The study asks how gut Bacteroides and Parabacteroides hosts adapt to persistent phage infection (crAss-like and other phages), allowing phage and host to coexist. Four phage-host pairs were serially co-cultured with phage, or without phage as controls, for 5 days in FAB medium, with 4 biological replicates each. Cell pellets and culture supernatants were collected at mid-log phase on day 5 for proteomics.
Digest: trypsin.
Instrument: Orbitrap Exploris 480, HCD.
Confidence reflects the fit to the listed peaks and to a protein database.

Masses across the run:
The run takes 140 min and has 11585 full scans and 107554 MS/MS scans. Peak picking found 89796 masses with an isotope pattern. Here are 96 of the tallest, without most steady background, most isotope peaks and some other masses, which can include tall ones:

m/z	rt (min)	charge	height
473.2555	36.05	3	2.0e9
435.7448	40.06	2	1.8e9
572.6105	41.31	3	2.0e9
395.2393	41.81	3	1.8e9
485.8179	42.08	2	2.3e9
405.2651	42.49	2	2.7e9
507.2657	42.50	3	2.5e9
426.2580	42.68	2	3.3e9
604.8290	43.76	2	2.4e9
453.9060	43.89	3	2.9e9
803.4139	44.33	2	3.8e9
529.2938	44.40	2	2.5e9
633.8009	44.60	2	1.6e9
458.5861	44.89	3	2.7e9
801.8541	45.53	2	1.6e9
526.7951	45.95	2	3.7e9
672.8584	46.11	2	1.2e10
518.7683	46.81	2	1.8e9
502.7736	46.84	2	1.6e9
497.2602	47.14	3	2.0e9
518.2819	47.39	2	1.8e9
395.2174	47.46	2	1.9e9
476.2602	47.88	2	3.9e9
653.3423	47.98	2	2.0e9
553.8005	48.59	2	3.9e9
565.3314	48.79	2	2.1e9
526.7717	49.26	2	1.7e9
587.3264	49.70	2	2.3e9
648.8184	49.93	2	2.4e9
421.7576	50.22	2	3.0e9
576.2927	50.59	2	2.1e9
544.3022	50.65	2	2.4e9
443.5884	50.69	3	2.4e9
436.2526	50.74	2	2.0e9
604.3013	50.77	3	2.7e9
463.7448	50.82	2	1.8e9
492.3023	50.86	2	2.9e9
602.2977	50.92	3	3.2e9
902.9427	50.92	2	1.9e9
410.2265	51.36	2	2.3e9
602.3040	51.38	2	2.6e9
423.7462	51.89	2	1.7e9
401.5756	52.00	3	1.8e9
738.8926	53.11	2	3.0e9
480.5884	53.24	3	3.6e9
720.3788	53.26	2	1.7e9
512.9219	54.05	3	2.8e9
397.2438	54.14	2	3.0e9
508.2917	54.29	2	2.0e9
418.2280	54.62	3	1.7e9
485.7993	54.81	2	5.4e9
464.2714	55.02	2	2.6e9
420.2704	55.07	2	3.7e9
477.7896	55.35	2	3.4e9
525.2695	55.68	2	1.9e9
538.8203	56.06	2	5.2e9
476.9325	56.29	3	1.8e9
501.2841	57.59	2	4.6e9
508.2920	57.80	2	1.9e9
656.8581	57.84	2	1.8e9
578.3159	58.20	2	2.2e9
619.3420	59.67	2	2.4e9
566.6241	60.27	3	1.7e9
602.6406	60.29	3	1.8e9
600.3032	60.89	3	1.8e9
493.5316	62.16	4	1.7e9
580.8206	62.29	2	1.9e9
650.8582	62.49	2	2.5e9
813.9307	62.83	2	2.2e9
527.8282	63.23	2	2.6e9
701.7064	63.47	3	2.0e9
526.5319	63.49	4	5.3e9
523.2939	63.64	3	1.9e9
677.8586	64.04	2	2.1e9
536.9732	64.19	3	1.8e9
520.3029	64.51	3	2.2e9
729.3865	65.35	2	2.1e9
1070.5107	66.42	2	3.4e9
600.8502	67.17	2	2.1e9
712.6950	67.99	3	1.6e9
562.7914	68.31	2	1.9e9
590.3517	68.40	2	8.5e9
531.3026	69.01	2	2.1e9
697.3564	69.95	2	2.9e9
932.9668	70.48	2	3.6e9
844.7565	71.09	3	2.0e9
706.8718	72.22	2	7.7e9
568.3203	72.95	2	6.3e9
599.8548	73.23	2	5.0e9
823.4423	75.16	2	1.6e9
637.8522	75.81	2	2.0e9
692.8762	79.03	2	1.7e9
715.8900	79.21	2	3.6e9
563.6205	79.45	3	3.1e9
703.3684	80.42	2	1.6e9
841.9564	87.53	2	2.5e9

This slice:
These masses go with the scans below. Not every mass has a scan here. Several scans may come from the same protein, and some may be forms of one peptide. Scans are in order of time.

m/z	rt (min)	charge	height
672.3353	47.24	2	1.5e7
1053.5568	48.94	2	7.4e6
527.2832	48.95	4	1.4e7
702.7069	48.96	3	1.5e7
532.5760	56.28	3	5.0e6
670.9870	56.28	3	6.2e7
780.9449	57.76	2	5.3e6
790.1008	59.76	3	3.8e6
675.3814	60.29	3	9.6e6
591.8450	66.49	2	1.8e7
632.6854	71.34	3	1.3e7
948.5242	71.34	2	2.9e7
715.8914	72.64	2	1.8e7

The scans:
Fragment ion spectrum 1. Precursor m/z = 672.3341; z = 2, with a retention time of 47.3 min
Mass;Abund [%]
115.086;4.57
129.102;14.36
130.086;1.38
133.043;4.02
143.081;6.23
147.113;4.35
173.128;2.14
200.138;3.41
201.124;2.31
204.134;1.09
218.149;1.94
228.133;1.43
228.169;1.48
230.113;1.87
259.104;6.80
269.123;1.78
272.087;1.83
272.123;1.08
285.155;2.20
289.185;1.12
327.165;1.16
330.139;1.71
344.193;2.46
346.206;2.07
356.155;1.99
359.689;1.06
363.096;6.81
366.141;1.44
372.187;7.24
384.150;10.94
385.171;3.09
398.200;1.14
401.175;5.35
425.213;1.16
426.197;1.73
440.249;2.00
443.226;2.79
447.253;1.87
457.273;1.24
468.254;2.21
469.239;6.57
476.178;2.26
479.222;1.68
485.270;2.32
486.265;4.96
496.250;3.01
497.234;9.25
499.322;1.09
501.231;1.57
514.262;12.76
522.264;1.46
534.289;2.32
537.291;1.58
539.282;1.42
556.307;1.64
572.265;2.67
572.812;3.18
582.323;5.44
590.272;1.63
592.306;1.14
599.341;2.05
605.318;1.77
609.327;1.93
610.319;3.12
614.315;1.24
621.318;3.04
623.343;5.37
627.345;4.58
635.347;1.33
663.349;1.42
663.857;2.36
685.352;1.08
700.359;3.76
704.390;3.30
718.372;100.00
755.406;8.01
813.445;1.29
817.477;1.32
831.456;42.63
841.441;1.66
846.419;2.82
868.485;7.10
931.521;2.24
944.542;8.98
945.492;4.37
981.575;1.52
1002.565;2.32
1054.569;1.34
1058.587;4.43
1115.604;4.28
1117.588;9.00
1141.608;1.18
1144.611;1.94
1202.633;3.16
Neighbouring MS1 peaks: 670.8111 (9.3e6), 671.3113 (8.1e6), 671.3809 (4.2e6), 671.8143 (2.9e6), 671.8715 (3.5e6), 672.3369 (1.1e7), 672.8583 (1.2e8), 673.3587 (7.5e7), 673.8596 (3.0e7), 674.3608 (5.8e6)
Proposed peptide: SDC(+57.02)IIGVEHVSK (confidence 90%)
Fragment annotation: y1-H2O 129.102 | y1-NH3 130.086 | immonium C(cam) 133.043 | y1 147.113 | b3 363.096 | b4 476.178 | b9-H2O++ 497.234 | b11-H2O++ 590.272 | y7 755.406 | y8 868.485 | y9 981.575 | y10 1141.608
Apparently also in the isolation window: AASGNIIPSSTGAAK (2+), giving b2 143.081 | y2 218.149 | b3 230.113 | y3 289.185 | y4 346.206 | b5 401.175 | y5 447.253 | b6 514.262 | y6 534.289 | y7 621.318 | b7 627.345 | y8 718.372 | y9 831.456 | y10 944.542 | y11 1058.587 | y12 1115.604 | y13 1202.633

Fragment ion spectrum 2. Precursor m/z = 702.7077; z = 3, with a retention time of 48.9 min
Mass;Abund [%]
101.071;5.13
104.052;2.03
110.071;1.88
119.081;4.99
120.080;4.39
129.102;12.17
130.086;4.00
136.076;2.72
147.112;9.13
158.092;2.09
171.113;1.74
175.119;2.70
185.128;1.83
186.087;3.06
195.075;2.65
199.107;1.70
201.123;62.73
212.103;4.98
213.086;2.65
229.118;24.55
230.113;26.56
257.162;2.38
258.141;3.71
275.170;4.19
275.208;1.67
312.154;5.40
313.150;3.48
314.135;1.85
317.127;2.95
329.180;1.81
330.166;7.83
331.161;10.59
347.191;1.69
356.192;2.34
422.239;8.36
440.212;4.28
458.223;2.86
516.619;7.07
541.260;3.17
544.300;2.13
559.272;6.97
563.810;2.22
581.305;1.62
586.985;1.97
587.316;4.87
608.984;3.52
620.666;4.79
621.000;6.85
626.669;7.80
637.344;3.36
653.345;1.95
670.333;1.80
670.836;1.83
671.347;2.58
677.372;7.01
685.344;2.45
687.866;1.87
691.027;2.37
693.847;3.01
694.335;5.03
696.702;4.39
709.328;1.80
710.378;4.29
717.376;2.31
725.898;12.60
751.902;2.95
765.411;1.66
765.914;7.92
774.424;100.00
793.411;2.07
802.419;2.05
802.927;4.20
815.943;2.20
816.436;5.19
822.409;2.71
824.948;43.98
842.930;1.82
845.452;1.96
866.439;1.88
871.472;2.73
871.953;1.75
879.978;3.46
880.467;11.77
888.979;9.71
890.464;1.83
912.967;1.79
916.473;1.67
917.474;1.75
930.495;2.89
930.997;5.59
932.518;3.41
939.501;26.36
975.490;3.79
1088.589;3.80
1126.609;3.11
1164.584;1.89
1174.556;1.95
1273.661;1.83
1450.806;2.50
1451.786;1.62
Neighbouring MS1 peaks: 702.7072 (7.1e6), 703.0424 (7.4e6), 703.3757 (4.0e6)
Proposed peptide: DITQTPPHQRPVNTVFQK (confidence 99%)
Fragment annotation: immonium Q 101.071 | immonium H 110.071 | immonium F 120.080 | y1-H2O 129.102 | y1-NH3 130.086 | y1 147.112 | int(TP-CO) 171.113 | int(TP) 199.107 | a2 201.123 | int(TQ-H2O) 212.103 | b2 229.118 | int(TQ) 230.113 | y2-H2O 257.162 | y2-NH3 258.141 | y2 275.170 | b3-H2O 312.154 | int(TQT-H2O) 313.150 | b3 330.166 | int(TQT) 331.161 | y3 422.239 | b4-H2O 440.212 | b4 458.223 | b5-H2O 541.260 | b5 559.272 | y16+++ 626.669 | y11++ 677.372 | precursor-H2O+++ 696.702 | y12++ 725.898 | y13-NH3++ 765.914 | y13++ 774.424 | b14++ 793.411 | y14-H2O++ 815.943 | y14-NH3++ 816.436 | y14++ 824.948 | y15-H2O++ 879.978 | y15-NH3++ 880.467 | y15++ 888.979 | b16++ 916.473 | y16-H2O++ 930.495 | y16-H2O++ isotope 930.997 | y8 932.518 | y16++ 939.501

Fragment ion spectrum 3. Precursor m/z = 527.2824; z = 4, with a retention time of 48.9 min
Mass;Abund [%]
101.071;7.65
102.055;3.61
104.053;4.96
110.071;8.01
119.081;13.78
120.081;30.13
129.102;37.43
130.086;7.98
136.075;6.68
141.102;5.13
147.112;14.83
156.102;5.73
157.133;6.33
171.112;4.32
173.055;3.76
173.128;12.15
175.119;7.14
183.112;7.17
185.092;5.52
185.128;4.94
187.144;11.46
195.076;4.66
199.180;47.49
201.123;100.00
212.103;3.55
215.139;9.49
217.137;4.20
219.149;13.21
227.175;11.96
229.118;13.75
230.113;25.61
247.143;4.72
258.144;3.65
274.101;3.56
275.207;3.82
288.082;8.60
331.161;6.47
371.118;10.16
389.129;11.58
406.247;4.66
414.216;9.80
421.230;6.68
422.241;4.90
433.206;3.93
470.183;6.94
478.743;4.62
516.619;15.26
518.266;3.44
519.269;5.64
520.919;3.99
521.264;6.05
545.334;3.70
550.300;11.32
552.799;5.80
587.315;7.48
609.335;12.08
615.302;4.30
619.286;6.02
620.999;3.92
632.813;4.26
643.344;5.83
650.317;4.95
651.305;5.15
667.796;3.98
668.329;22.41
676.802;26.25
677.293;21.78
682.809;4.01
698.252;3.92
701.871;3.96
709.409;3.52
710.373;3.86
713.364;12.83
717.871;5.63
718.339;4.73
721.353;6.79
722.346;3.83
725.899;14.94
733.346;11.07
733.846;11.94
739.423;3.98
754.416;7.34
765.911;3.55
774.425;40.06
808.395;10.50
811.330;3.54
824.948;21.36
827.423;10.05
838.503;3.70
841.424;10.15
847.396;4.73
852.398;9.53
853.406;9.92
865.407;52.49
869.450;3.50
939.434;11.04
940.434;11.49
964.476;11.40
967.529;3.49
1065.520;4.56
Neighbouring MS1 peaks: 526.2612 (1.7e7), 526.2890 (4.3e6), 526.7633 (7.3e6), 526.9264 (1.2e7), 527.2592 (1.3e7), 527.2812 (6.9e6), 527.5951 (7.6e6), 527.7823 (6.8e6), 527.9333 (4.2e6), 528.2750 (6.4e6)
The same neutral mass as scan 2, at another charge and at about the same time. The peaks in common include scan 2's b2, y1, y3, y12++, y13++ and y14++.
Proposed peptide: DITQTPPHQRPVNTVFQK (confidence 90%)
Fragment annotation: immonium Q 101.071 | immonium H 110.071 | immonium F 120.081 | y1-H2O 129.102 | y1-NH3 130.086 | y1 147.112 | a2 201.123 | b2 229.118 | y2-NH3 258.144 | int(TQT) 331.161 | y3 422.241 | y13+++ 516.619 | y14+++ 550.300 | y12++ 725.899 | y13-NH3++ 765.911 | y13++ 774.425 | y14++ 824.948

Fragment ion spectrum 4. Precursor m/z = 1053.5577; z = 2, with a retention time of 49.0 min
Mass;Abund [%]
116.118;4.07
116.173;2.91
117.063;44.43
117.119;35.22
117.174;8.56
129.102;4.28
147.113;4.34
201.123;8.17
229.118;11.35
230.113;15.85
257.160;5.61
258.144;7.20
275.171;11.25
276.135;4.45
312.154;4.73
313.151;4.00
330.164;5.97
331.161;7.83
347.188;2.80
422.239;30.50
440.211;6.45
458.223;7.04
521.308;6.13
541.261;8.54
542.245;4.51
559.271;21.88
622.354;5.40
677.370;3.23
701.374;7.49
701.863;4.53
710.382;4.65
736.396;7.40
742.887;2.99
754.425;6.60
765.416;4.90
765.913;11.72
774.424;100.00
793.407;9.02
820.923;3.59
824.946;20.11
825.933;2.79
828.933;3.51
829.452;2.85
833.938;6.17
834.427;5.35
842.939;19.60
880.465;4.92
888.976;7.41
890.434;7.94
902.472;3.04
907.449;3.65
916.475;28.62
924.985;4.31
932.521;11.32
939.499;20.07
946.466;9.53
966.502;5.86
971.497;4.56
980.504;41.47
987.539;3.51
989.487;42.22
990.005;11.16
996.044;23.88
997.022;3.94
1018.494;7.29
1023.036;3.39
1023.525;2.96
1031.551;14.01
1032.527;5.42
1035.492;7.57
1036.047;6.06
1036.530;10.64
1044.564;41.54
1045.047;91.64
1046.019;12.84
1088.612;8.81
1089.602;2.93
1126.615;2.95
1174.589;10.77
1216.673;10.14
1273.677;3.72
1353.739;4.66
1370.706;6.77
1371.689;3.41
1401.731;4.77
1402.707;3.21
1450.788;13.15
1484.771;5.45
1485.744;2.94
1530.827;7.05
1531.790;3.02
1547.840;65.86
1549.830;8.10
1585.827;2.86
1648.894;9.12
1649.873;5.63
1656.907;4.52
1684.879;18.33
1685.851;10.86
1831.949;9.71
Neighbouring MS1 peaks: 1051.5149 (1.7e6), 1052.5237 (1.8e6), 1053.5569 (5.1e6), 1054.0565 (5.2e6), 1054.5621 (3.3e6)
Same neutral mass as scan 3, in a different charge state and at about the same time. The peaks in common include scan 3's b2, y1, y3, y13++ and y14++.
Proposed peptide: DITQTPPHQRPVNTVFQK (confidence 99%)
Fragment annotation: y1-H2O 129.102 | y1 147.113 | a2 201.123 | b2 229.118 | int(TQ) 230.113 | y2-H2O 257.160 | y2-NH3 258.144 | y2 275.171 | int(FQ) 276.135 | b3-H2O 312.154 | int(TQT-H2O) 313.151 | b3 330.164 | int(TQT) 331.161 | y3 422.239 | b4-H2O 440.211 | b4 458.223 | y4 521.308 | b5-H2O 541.261 | b5-NH3 542.245 | b5 559.271 | y5 622.354 | y11++ 677.370 | y6 736.396 | b13++ 742.887 | y13-H2O++ 765.416 | y13-NH3++ 765.913 | y13++ 774.424 | b14++ 793.407 | y14++ 824.946 | b15-H2O++ 833.938 | b15-NH3++ 834.427 | b15++ 842.939 | y15-NH3++ 880.465 | y15++ 888.976 | b8 890.434 | b16++ 916.475 | y8 932.521 | y16++ 939.499 | b17-H2O++ 971.497 | b17++ 980.504 | y17-NH3++ 987.539 | y17++ 996.044 | b9 1018.494 | precursor-NH3++ 1045.047 | y9 1088.612 | b10 1174.589 | y10 1216.673 | y11 1353.739 | b12 1370.706 | y12 1450.788 | b13 1484.771 | y13-NH3 1530.827 | y13 1547.840 | y14 1648.894 | b15 1684.879 | b16 1831.949

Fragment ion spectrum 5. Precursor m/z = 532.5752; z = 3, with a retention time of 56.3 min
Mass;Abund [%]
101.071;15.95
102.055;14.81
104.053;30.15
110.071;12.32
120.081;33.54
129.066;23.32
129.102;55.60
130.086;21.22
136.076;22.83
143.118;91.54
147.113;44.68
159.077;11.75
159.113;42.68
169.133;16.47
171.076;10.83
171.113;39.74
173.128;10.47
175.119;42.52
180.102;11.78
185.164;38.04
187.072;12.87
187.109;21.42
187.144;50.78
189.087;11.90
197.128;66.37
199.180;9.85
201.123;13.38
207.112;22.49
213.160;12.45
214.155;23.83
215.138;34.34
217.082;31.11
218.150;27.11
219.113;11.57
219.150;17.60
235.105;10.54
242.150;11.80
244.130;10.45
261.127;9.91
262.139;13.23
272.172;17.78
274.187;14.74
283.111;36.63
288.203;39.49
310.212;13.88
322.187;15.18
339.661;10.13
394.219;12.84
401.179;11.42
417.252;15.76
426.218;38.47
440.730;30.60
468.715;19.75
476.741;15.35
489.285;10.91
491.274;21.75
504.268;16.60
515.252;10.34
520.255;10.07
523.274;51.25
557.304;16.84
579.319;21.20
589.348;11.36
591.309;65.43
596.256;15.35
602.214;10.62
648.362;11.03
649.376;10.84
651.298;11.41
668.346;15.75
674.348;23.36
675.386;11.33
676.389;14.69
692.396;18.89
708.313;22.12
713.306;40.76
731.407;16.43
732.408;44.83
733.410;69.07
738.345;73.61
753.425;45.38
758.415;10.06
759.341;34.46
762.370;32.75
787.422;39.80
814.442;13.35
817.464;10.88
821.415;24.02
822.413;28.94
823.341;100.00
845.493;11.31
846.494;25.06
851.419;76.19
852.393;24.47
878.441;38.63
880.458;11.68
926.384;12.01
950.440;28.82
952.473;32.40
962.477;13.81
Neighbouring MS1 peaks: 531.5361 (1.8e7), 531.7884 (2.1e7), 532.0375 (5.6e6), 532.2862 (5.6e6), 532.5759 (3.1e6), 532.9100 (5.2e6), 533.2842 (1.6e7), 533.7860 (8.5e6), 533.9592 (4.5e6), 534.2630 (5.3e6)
Proposed peptide: AVSFAGHEFEC(+57.02)VDK (confidence 90%)
Fragment annotation: immonium E 102.055 | immonium H 110.071 | immonium F 120.081 | y1-H2O 129.102 | y1-NH3 130.086 | a2 143.118 | y1 147.113 | b2 171.113 | y2-H2O 244.130 | y4++ 261.127 | y2 262.139 | b6-H2O 515.252 | y10++ 596.256 | y12++ 713.306 | y7 926.384

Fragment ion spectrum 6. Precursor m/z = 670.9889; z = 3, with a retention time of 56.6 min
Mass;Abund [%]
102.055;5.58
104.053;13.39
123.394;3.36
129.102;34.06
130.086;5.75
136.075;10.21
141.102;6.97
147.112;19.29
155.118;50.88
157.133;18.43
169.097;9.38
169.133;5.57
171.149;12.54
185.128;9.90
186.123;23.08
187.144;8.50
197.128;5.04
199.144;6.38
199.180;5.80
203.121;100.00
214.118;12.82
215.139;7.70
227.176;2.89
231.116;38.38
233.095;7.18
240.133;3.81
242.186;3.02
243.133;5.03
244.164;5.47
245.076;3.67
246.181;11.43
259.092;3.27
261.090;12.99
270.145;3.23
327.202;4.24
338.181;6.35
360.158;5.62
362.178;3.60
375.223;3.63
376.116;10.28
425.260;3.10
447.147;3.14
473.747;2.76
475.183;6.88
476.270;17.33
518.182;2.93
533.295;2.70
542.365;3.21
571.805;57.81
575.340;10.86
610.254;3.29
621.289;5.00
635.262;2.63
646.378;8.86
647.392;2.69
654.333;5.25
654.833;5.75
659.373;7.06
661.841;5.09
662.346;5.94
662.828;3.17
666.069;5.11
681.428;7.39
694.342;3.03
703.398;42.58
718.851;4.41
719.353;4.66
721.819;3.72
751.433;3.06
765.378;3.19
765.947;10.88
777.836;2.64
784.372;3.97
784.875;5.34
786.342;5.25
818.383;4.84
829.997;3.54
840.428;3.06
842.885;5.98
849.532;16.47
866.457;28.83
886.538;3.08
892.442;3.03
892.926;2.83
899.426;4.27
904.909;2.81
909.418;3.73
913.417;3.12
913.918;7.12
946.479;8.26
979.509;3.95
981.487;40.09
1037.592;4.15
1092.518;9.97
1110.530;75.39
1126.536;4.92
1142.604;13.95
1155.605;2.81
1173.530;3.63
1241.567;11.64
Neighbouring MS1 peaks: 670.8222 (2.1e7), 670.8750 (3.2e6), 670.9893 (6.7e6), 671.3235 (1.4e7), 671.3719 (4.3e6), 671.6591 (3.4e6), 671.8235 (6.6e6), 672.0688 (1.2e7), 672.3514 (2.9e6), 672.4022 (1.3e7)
Proposed peptide: NVILEDNEEDGHLTGEVK (confidence 85%)
Fragment annotation: immonium E 102.055 | y1-H2O 129.102 | y1-NH3 130.086 | y1 147.112 | a2 186.123 | b2 214.118 | y2 246.181 | b3 327.202 | y3 375.223 | y5 533.295 | y6 646.378 | y13++ 721.819 | y14-NH3++ 777.836 | y14++ 786.342 | y15++ 842.885 | y16++ 899.426
Apparently also in the isolation window: VMEDYGAVTEVK (2+), giving b2 231.116 | b3 360.158 | b4 475.183 | y4 476.270 | y5 575.340 | y7 703.398 | y8 866.457 | y9 981.487 | y10 1110.530 | y11 1241.567

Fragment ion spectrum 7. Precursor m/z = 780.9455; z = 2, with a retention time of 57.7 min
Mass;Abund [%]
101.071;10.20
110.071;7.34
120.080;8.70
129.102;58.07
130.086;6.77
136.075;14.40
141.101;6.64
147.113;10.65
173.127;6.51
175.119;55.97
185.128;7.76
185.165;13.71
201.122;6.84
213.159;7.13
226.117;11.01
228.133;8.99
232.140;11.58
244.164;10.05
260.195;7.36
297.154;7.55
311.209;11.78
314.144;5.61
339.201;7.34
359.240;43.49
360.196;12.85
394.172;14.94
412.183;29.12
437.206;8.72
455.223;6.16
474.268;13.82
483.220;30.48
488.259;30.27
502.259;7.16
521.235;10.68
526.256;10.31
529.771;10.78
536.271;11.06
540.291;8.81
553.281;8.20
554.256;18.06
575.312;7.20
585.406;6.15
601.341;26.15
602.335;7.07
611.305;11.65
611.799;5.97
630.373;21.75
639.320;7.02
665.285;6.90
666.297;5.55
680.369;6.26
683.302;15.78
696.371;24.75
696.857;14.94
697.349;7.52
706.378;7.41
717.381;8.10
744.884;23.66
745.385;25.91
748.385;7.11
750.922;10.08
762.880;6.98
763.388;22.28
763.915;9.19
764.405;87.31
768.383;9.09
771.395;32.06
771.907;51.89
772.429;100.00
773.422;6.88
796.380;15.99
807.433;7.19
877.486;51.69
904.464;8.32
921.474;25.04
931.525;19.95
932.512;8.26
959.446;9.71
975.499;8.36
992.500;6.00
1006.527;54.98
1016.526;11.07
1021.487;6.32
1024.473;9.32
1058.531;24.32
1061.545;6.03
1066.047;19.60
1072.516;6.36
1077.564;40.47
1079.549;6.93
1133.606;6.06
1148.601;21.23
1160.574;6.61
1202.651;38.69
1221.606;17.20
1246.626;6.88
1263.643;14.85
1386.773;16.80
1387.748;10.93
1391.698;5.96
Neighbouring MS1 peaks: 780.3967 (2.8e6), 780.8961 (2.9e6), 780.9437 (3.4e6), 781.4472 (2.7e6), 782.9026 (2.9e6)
Proposed peptide: none found

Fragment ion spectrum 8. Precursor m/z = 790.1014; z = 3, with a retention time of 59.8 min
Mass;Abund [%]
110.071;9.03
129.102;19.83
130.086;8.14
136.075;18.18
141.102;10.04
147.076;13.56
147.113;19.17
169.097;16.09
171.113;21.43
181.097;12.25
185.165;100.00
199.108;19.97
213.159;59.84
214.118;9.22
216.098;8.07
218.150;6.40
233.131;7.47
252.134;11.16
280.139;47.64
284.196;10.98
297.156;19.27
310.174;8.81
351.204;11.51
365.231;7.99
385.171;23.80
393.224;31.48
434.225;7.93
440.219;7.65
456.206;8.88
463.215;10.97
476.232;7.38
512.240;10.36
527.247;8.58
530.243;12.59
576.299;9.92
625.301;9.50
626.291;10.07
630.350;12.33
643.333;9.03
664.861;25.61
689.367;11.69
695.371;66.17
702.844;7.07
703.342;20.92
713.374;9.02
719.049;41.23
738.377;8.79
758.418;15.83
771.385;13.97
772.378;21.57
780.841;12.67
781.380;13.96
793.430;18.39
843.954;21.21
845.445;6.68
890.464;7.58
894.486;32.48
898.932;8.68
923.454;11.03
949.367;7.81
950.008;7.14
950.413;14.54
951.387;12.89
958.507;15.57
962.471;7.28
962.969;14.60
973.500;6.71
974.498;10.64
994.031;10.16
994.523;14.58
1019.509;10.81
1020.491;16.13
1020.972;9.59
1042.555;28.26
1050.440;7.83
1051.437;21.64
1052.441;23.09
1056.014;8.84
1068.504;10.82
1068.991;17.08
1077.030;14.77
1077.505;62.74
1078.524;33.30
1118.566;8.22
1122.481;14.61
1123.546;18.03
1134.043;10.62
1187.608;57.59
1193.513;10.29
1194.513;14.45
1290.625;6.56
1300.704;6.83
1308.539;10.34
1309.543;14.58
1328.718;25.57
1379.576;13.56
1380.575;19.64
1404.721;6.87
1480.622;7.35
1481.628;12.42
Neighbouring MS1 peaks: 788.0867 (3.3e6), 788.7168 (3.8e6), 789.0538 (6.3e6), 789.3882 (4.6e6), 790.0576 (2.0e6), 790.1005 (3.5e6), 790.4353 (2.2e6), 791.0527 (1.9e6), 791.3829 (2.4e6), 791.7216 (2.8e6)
Proposed peptide: IVAPAQTTGSIPIVESANKKGSAQ at M+1 (confidence 99%)
Fragment annotation: y1 147.076 | a2 185.165 | b2 213.159 | int(GSA) 216.098 | b3 284.196 | int(PAQ) 297.156 | y13++ 664.861 | y21+++ 695.371 | y22+++ 719.049 | y16++ 793.430 | y17++ 843.954 | y9 890.464 | y18++ 894.486 | y19++ 958.507 | y20++ 994.031 | y10 1019.509 | y21++ 1042.555 | y13 1328.718

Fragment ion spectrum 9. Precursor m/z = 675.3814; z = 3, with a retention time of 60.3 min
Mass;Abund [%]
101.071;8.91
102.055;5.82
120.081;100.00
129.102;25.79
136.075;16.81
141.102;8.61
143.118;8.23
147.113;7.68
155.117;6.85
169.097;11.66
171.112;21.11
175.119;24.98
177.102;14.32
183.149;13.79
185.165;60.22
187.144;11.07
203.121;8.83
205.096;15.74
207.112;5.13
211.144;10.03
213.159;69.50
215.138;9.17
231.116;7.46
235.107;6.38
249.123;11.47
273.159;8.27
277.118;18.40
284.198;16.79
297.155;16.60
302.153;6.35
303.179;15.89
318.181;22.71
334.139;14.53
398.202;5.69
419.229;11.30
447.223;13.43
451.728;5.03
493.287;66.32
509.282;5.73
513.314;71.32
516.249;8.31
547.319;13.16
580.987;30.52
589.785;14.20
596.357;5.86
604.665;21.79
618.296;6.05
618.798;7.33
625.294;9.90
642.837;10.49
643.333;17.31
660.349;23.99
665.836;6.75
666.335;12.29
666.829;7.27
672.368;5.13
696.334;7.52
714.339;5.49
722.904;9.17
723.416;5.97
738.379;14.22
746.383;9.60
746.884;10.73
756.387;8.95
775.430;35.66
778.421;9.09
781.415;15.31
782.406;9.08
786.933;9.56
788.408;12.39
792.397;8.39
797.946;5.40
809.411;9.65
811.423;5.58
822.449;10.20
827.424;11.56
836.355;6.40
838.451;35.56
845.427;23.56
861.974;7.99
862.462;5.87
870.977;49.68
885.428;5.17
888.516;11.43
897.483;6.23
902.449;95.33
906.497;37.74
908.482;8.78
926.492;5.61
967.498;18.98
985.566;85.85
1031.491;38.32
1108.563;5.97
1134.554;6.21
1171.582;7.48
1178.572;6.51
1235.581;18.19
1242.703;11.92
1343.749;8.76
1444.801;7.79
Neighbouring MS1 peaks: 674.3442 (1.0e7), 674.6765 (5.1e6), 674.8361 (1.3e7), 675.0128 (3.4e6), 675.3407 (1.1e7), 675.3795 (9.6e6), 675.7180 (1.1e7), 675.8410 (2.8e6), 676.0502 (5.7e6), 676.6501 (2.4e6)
Proposed peptide: IVAPAQTTGSIPIVESANKK (confidence 99%)
Fragment annotation: immonium Q 101.071 | immonium E 102.055 | y1-H2O 129.102 | y1 147.113 | a2 185.165 | b2 213.159 | b3 284.198 | int(PAQ) 297.155 | int(PAQT) 398.202 | y9++ 493.287 | y5 547.319 | y17+++ 580.987 | y18+++ 604.665 | y14++ 722.904 | y7 775.430 | y15-NH3++ 778.421 | y15++ 786.933 | y16++ 822.449 | y17-H2O++ 861.974 | y17-NH3++ 862.462 | y17++ 870.977 | y8 888.516 | y18-H2O++ 897.483 | y18++ 906.497 | b10-H2O 908.482 | b10 926.492 | y9 985.566 | y12 1242.703 | y13 1343.749 | y14 1444.801
Apparently also in the isolation window: IGFEGGQM(+15.99)PIQR (2+), giving b2 171.112 | y1 175.119 | y2 303.179 | b3 318.181 | b4 447.223 | y4 513.314 | y5 660.349 | y6 788.408 | b8 836.355 | y7 845.427 | y8 902.449 | y9 1031.491 | y11 1235.581

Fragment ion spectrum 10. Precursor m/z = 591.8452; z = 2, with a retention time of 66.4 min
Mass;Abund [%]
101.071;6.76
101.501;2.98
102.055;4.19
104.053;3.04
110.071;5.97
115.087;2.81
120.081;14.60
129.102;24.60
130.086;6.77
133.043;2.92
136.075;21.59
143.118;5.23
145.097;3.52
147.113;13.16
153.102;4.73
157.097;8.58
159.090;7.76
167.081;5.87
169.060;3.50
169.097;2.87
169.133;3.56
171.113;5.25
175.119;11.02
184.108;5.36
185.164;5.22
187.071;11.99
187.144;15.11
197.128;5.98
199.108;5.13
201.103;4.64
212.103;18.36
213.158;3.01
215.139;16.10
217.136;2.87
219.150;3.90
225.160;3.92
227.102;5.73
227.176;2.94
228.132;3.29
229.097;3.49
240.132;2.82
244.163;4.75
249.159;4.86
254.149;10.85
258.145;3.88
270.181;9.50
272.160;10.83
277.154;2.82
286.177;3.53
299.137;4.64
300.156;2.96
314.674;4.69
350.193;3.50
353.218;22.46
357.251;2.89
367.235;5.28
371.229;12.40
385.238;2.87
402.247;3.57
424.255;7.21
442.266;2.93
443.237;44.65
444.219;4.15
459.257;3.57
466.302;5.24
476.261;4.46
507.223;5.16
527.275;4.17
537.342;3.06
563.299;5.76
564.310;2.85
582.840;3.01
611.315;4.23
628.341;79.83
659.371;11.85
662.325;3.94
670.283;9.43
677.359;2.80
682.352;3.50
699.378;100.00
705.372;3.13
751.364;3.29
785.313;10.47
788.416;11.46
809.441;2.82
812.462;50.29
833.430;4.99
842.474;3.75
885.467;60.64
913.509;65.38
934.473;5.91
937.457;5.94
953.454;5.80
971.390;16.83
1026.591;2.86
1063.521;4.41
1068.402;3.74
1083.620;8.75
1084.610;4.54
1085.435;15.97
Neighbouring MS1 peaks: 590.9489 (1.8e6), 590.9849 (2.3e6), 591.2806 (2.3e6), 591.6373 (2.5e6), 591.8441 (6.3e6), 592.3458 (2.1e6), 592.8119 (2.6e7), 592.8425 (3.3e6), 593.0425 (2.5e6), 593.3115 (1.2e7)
Proposed peptide: VGITIAPENIR (confidence 99%)
Fragment annotation: immonium E 102.055 | a2 129.102 | int(GI-CO) 143.118 | b2 157.097 | int(AP) 169.097 | int(GI) 171.113 | y1 175.119 | int(IT-CO) 187.144 | int(IT-H2O) 197.128 | int(PE-CO) 199.108 | int(IT) 215.139 | int(PE) 227.102 | int(NI) 228.132 | int(GIT-H2O) 254.149 | b3 270.181 | int(GIT) 272.160 | int(TIA) 286.177 | y5++ 314.674 | y6++ 350.193 | b4-H2O 353.218 | b4 371.229 | y3 402.247 | b5-H2O 466.302 | b6-H2O 537.342 | precursor-H2O++ 582.840 | y5-NH3 611.315 | y5 628.341 | y6-NH3 682.352 | y6 699.378 | y7 812.462 | y8 913.509 | y9 1026.591 | y10 1083.620
Apparently also in the isolation window: EGIPEEEILR (2+), giving b2 187.071 | b3 300.156 | y5 659.371 | y6 788.416 | y7 885.467

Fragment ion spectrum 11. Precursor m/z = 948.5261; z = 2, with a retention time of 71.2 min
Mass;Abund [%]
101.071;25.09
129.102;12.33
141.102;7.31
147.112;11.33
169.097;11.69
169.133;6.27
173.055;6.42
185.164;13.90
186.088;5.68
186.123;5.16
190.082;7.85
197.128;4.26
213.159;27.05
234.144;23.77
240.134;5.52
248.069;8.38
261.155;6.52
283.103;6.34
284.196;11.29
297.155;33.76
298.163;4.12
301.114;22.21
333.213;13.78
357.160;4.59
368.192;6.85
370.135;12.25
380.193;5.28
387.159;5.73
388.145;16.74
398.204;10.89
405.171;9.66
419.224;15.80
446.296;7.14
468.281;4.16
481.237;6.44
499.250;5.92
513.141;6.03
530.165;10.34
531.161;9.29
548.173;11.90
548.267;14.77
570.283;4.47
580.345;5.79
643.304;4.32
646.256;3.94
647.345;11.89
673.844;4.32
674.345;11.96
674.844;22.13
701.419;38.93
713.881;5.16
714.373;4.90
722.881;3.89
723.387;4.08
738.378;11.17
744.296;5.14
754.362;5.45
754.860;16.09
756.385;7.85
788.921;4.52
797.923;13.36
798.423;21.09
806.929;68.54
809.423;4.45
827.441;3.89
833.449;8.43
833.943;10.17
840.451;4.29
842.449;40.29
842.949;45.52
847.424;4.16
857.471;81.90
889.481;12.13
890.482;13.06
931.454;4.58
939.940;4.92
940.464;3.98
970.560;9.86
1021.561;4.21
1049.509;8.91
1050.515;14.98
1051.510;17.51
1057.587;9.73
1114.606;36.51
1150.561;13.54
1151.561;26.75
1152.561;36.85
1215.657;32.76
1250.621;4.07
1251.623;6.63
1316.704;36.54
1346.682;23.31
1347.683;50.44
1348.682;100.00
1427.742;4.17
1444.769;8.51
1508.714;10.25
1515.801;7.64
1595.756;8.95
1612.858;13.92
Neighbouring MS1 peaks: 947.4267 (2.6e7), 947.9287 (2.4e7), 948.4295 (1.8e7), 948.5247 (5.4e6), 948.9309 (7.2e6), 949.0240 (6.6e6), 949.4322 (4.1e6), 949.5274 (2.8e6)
Against scan 9, the neutral mass is about 128.08 Da lighter. The peaks in common include scan 9's b2, b3 and y1. Moved by the same mass: that scan's y5 to 419.224 (y4 here), y9 to 857.471 (y8 here), y12 to 1114.606 (y11 here), y13 to 1215.657 (y12 here), y14 to 1316.704 (y13 here).
Proposed peptide: IVAPAQTTGSIPIVESANK (confidence 99%)
Fragment annotation: immonium Q 101.071 | y1-H2O 129.102 | y1 147.112 | a2 185.164 | b2 213.159 | int(APA) 240.134 | y2 261.155 | b3 284.196 | int(PAQ) 297.155 | int(APAQ) 368.192 | int(PAQT) 398.204 | y4 419.224 | int(PAQTT) 499.250 | y5 548.267 | b6 580.345 | y14-H2O++ 713.881 | y14-NH3++ 714.373 | y14++ 722.881 | y14++ isotope 723.387 | y16-H2O++ 797.923 | y16-NH3++ 798.423 | y16++ 806.929 | y17-H2O++ 833.449 | y17-H2O++ isotope 833.943 | y8-NH3 840.451 | y17++ 842.449 | y17++ isotope 842.949 | y8 857.471 | y9 970.560 | b11-H2O 1021.561 | y10 1057.587 | y11 1114.606 | y12 1215.657 | y13 1316.704 | y14-NH3 1427.742 | y14 1444.769 | y15 1515.801 | y16 1612.858
Apparently also in the isolation window: DGQSC(+57.02)PVTC(+57.02)GMPSALVSK (2+), giving b2 173.055 | y2 234.144 | b3 301.114 | y3 333.213 | b4 388.145 | y4 446.296 | b5 548.173 | y7 701.419 | b7 744.296 | y9 889.481 | y10 1049.509 | y11 1150.561 | y13 1346.682

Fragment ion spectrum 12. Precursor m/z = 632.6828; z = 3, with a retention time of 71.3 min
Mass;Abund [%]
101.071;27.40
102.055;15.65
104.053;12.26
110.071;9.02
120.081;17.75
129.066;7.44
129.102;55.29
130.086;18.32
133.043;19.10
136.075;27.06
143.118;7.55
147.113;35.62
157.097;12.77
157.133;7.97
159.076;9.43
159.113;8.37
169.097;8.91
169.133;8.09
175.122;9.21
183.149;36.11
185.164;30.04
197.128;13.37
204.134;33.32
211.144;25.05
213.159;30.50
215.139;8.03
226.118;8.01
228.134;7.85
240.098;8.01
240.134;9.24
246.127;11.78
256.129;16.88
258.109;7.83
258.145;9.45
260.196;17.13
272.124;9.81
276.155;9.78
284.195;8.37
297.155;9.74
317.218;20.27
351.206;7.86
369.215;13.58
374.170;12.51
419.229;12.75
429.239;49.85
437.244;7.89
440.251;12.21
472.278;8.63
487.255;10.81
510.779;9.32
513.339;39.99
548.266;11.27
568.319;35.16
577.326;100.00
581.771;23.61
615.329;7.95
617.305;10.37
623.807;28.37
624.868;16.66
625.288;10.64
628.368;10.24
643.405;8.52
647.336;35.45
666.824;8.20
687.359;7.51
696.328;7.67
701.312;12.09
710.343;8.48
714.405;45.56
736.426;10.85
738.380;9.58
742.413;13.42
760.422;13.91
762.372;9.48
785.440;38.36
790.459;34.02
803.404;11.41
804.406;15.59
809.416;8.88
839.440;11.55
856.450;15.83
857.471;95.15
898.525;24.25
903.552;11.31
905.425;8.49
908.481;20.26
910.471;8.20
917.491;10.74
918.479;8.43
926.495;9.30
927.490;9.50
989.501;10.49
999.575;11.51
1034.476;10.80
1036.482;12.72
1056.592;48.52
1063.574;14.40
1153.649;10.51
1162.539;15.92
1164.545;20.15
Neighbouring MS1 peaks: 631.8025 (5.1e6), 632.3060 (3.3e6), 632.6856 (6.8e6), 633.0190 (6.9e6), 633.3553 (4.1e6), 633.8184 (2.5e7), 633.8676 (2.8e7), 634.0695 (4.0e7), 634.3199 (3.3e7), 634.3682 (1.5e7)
Same neutral mass as scan 11, at another charge and at about the same time. Shared peaks include scan 11's b2, b3, y1, y4, y5 and y8.
Proposed peptide: IVAPAQTTGSIPIVESANK (confidence 99%)
Fragment annotation: immonium Q 101.071 | immonium E 102.055 | y1-H2O 129.102 | y1-NH3 130.086 | y1 147.113 | a2 185.164 | b2 213.159 | int(APA) 240.134 | int(GSI) 258.145 | b3 284.195 | int(PAQ) 297.155 | y4 419.229 | y8++ 429.239 | y5 548.266 | y6 647.336 | y7-H2O 742.413 | y7 760.422 | y8 857.471 | b10-H2O 908.481 | b10 926.495 | b10 isotope 927.490

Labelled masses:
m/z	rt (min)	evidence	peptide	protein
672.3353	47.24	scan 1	SDC(+57.02)IIGVEHVSK	potA
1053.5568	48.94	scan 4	DITQTPPHQRPVNTVFQK	potA
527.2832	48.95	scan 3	DITQTPPHQRPVNTVFQK	potA
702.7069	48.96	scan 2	DITQTPPHQRPVNTVFQK	potA
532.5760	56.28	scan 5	AVSFAGHEFEC(+57.02)VDK	potA
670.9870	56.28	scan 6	NVILEDNEEDGHLTGEVK	potA
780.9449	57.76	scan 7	no label	-
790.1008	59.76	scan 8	IVAPAQTTGSIPIVESANKKGSAQ at M+1	potA
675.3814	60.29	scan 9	IVAPAQTTGSIPIVESANKK	potA
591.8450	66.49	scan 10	VGITIAPENIR	potA
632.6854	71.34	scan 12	IVAPAQTTGSIPIVESANK	potA
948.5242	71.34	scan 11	IVAPAQTTGSIPIVESANK	potA
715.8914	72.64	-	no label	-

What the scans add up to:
- Scans 1, 2, 3, 4, 5, 6, 8, 9, 10, 11 and 12: 8 peptides of Spermidine/putrescine import ATP-binding protein PotA (potA, A0A4Q5HDB6, Bacteroides intestinalis). These scans cover residues 4-15, 70-87, 253-266, 394-411 and 446-480 of its 480 residues.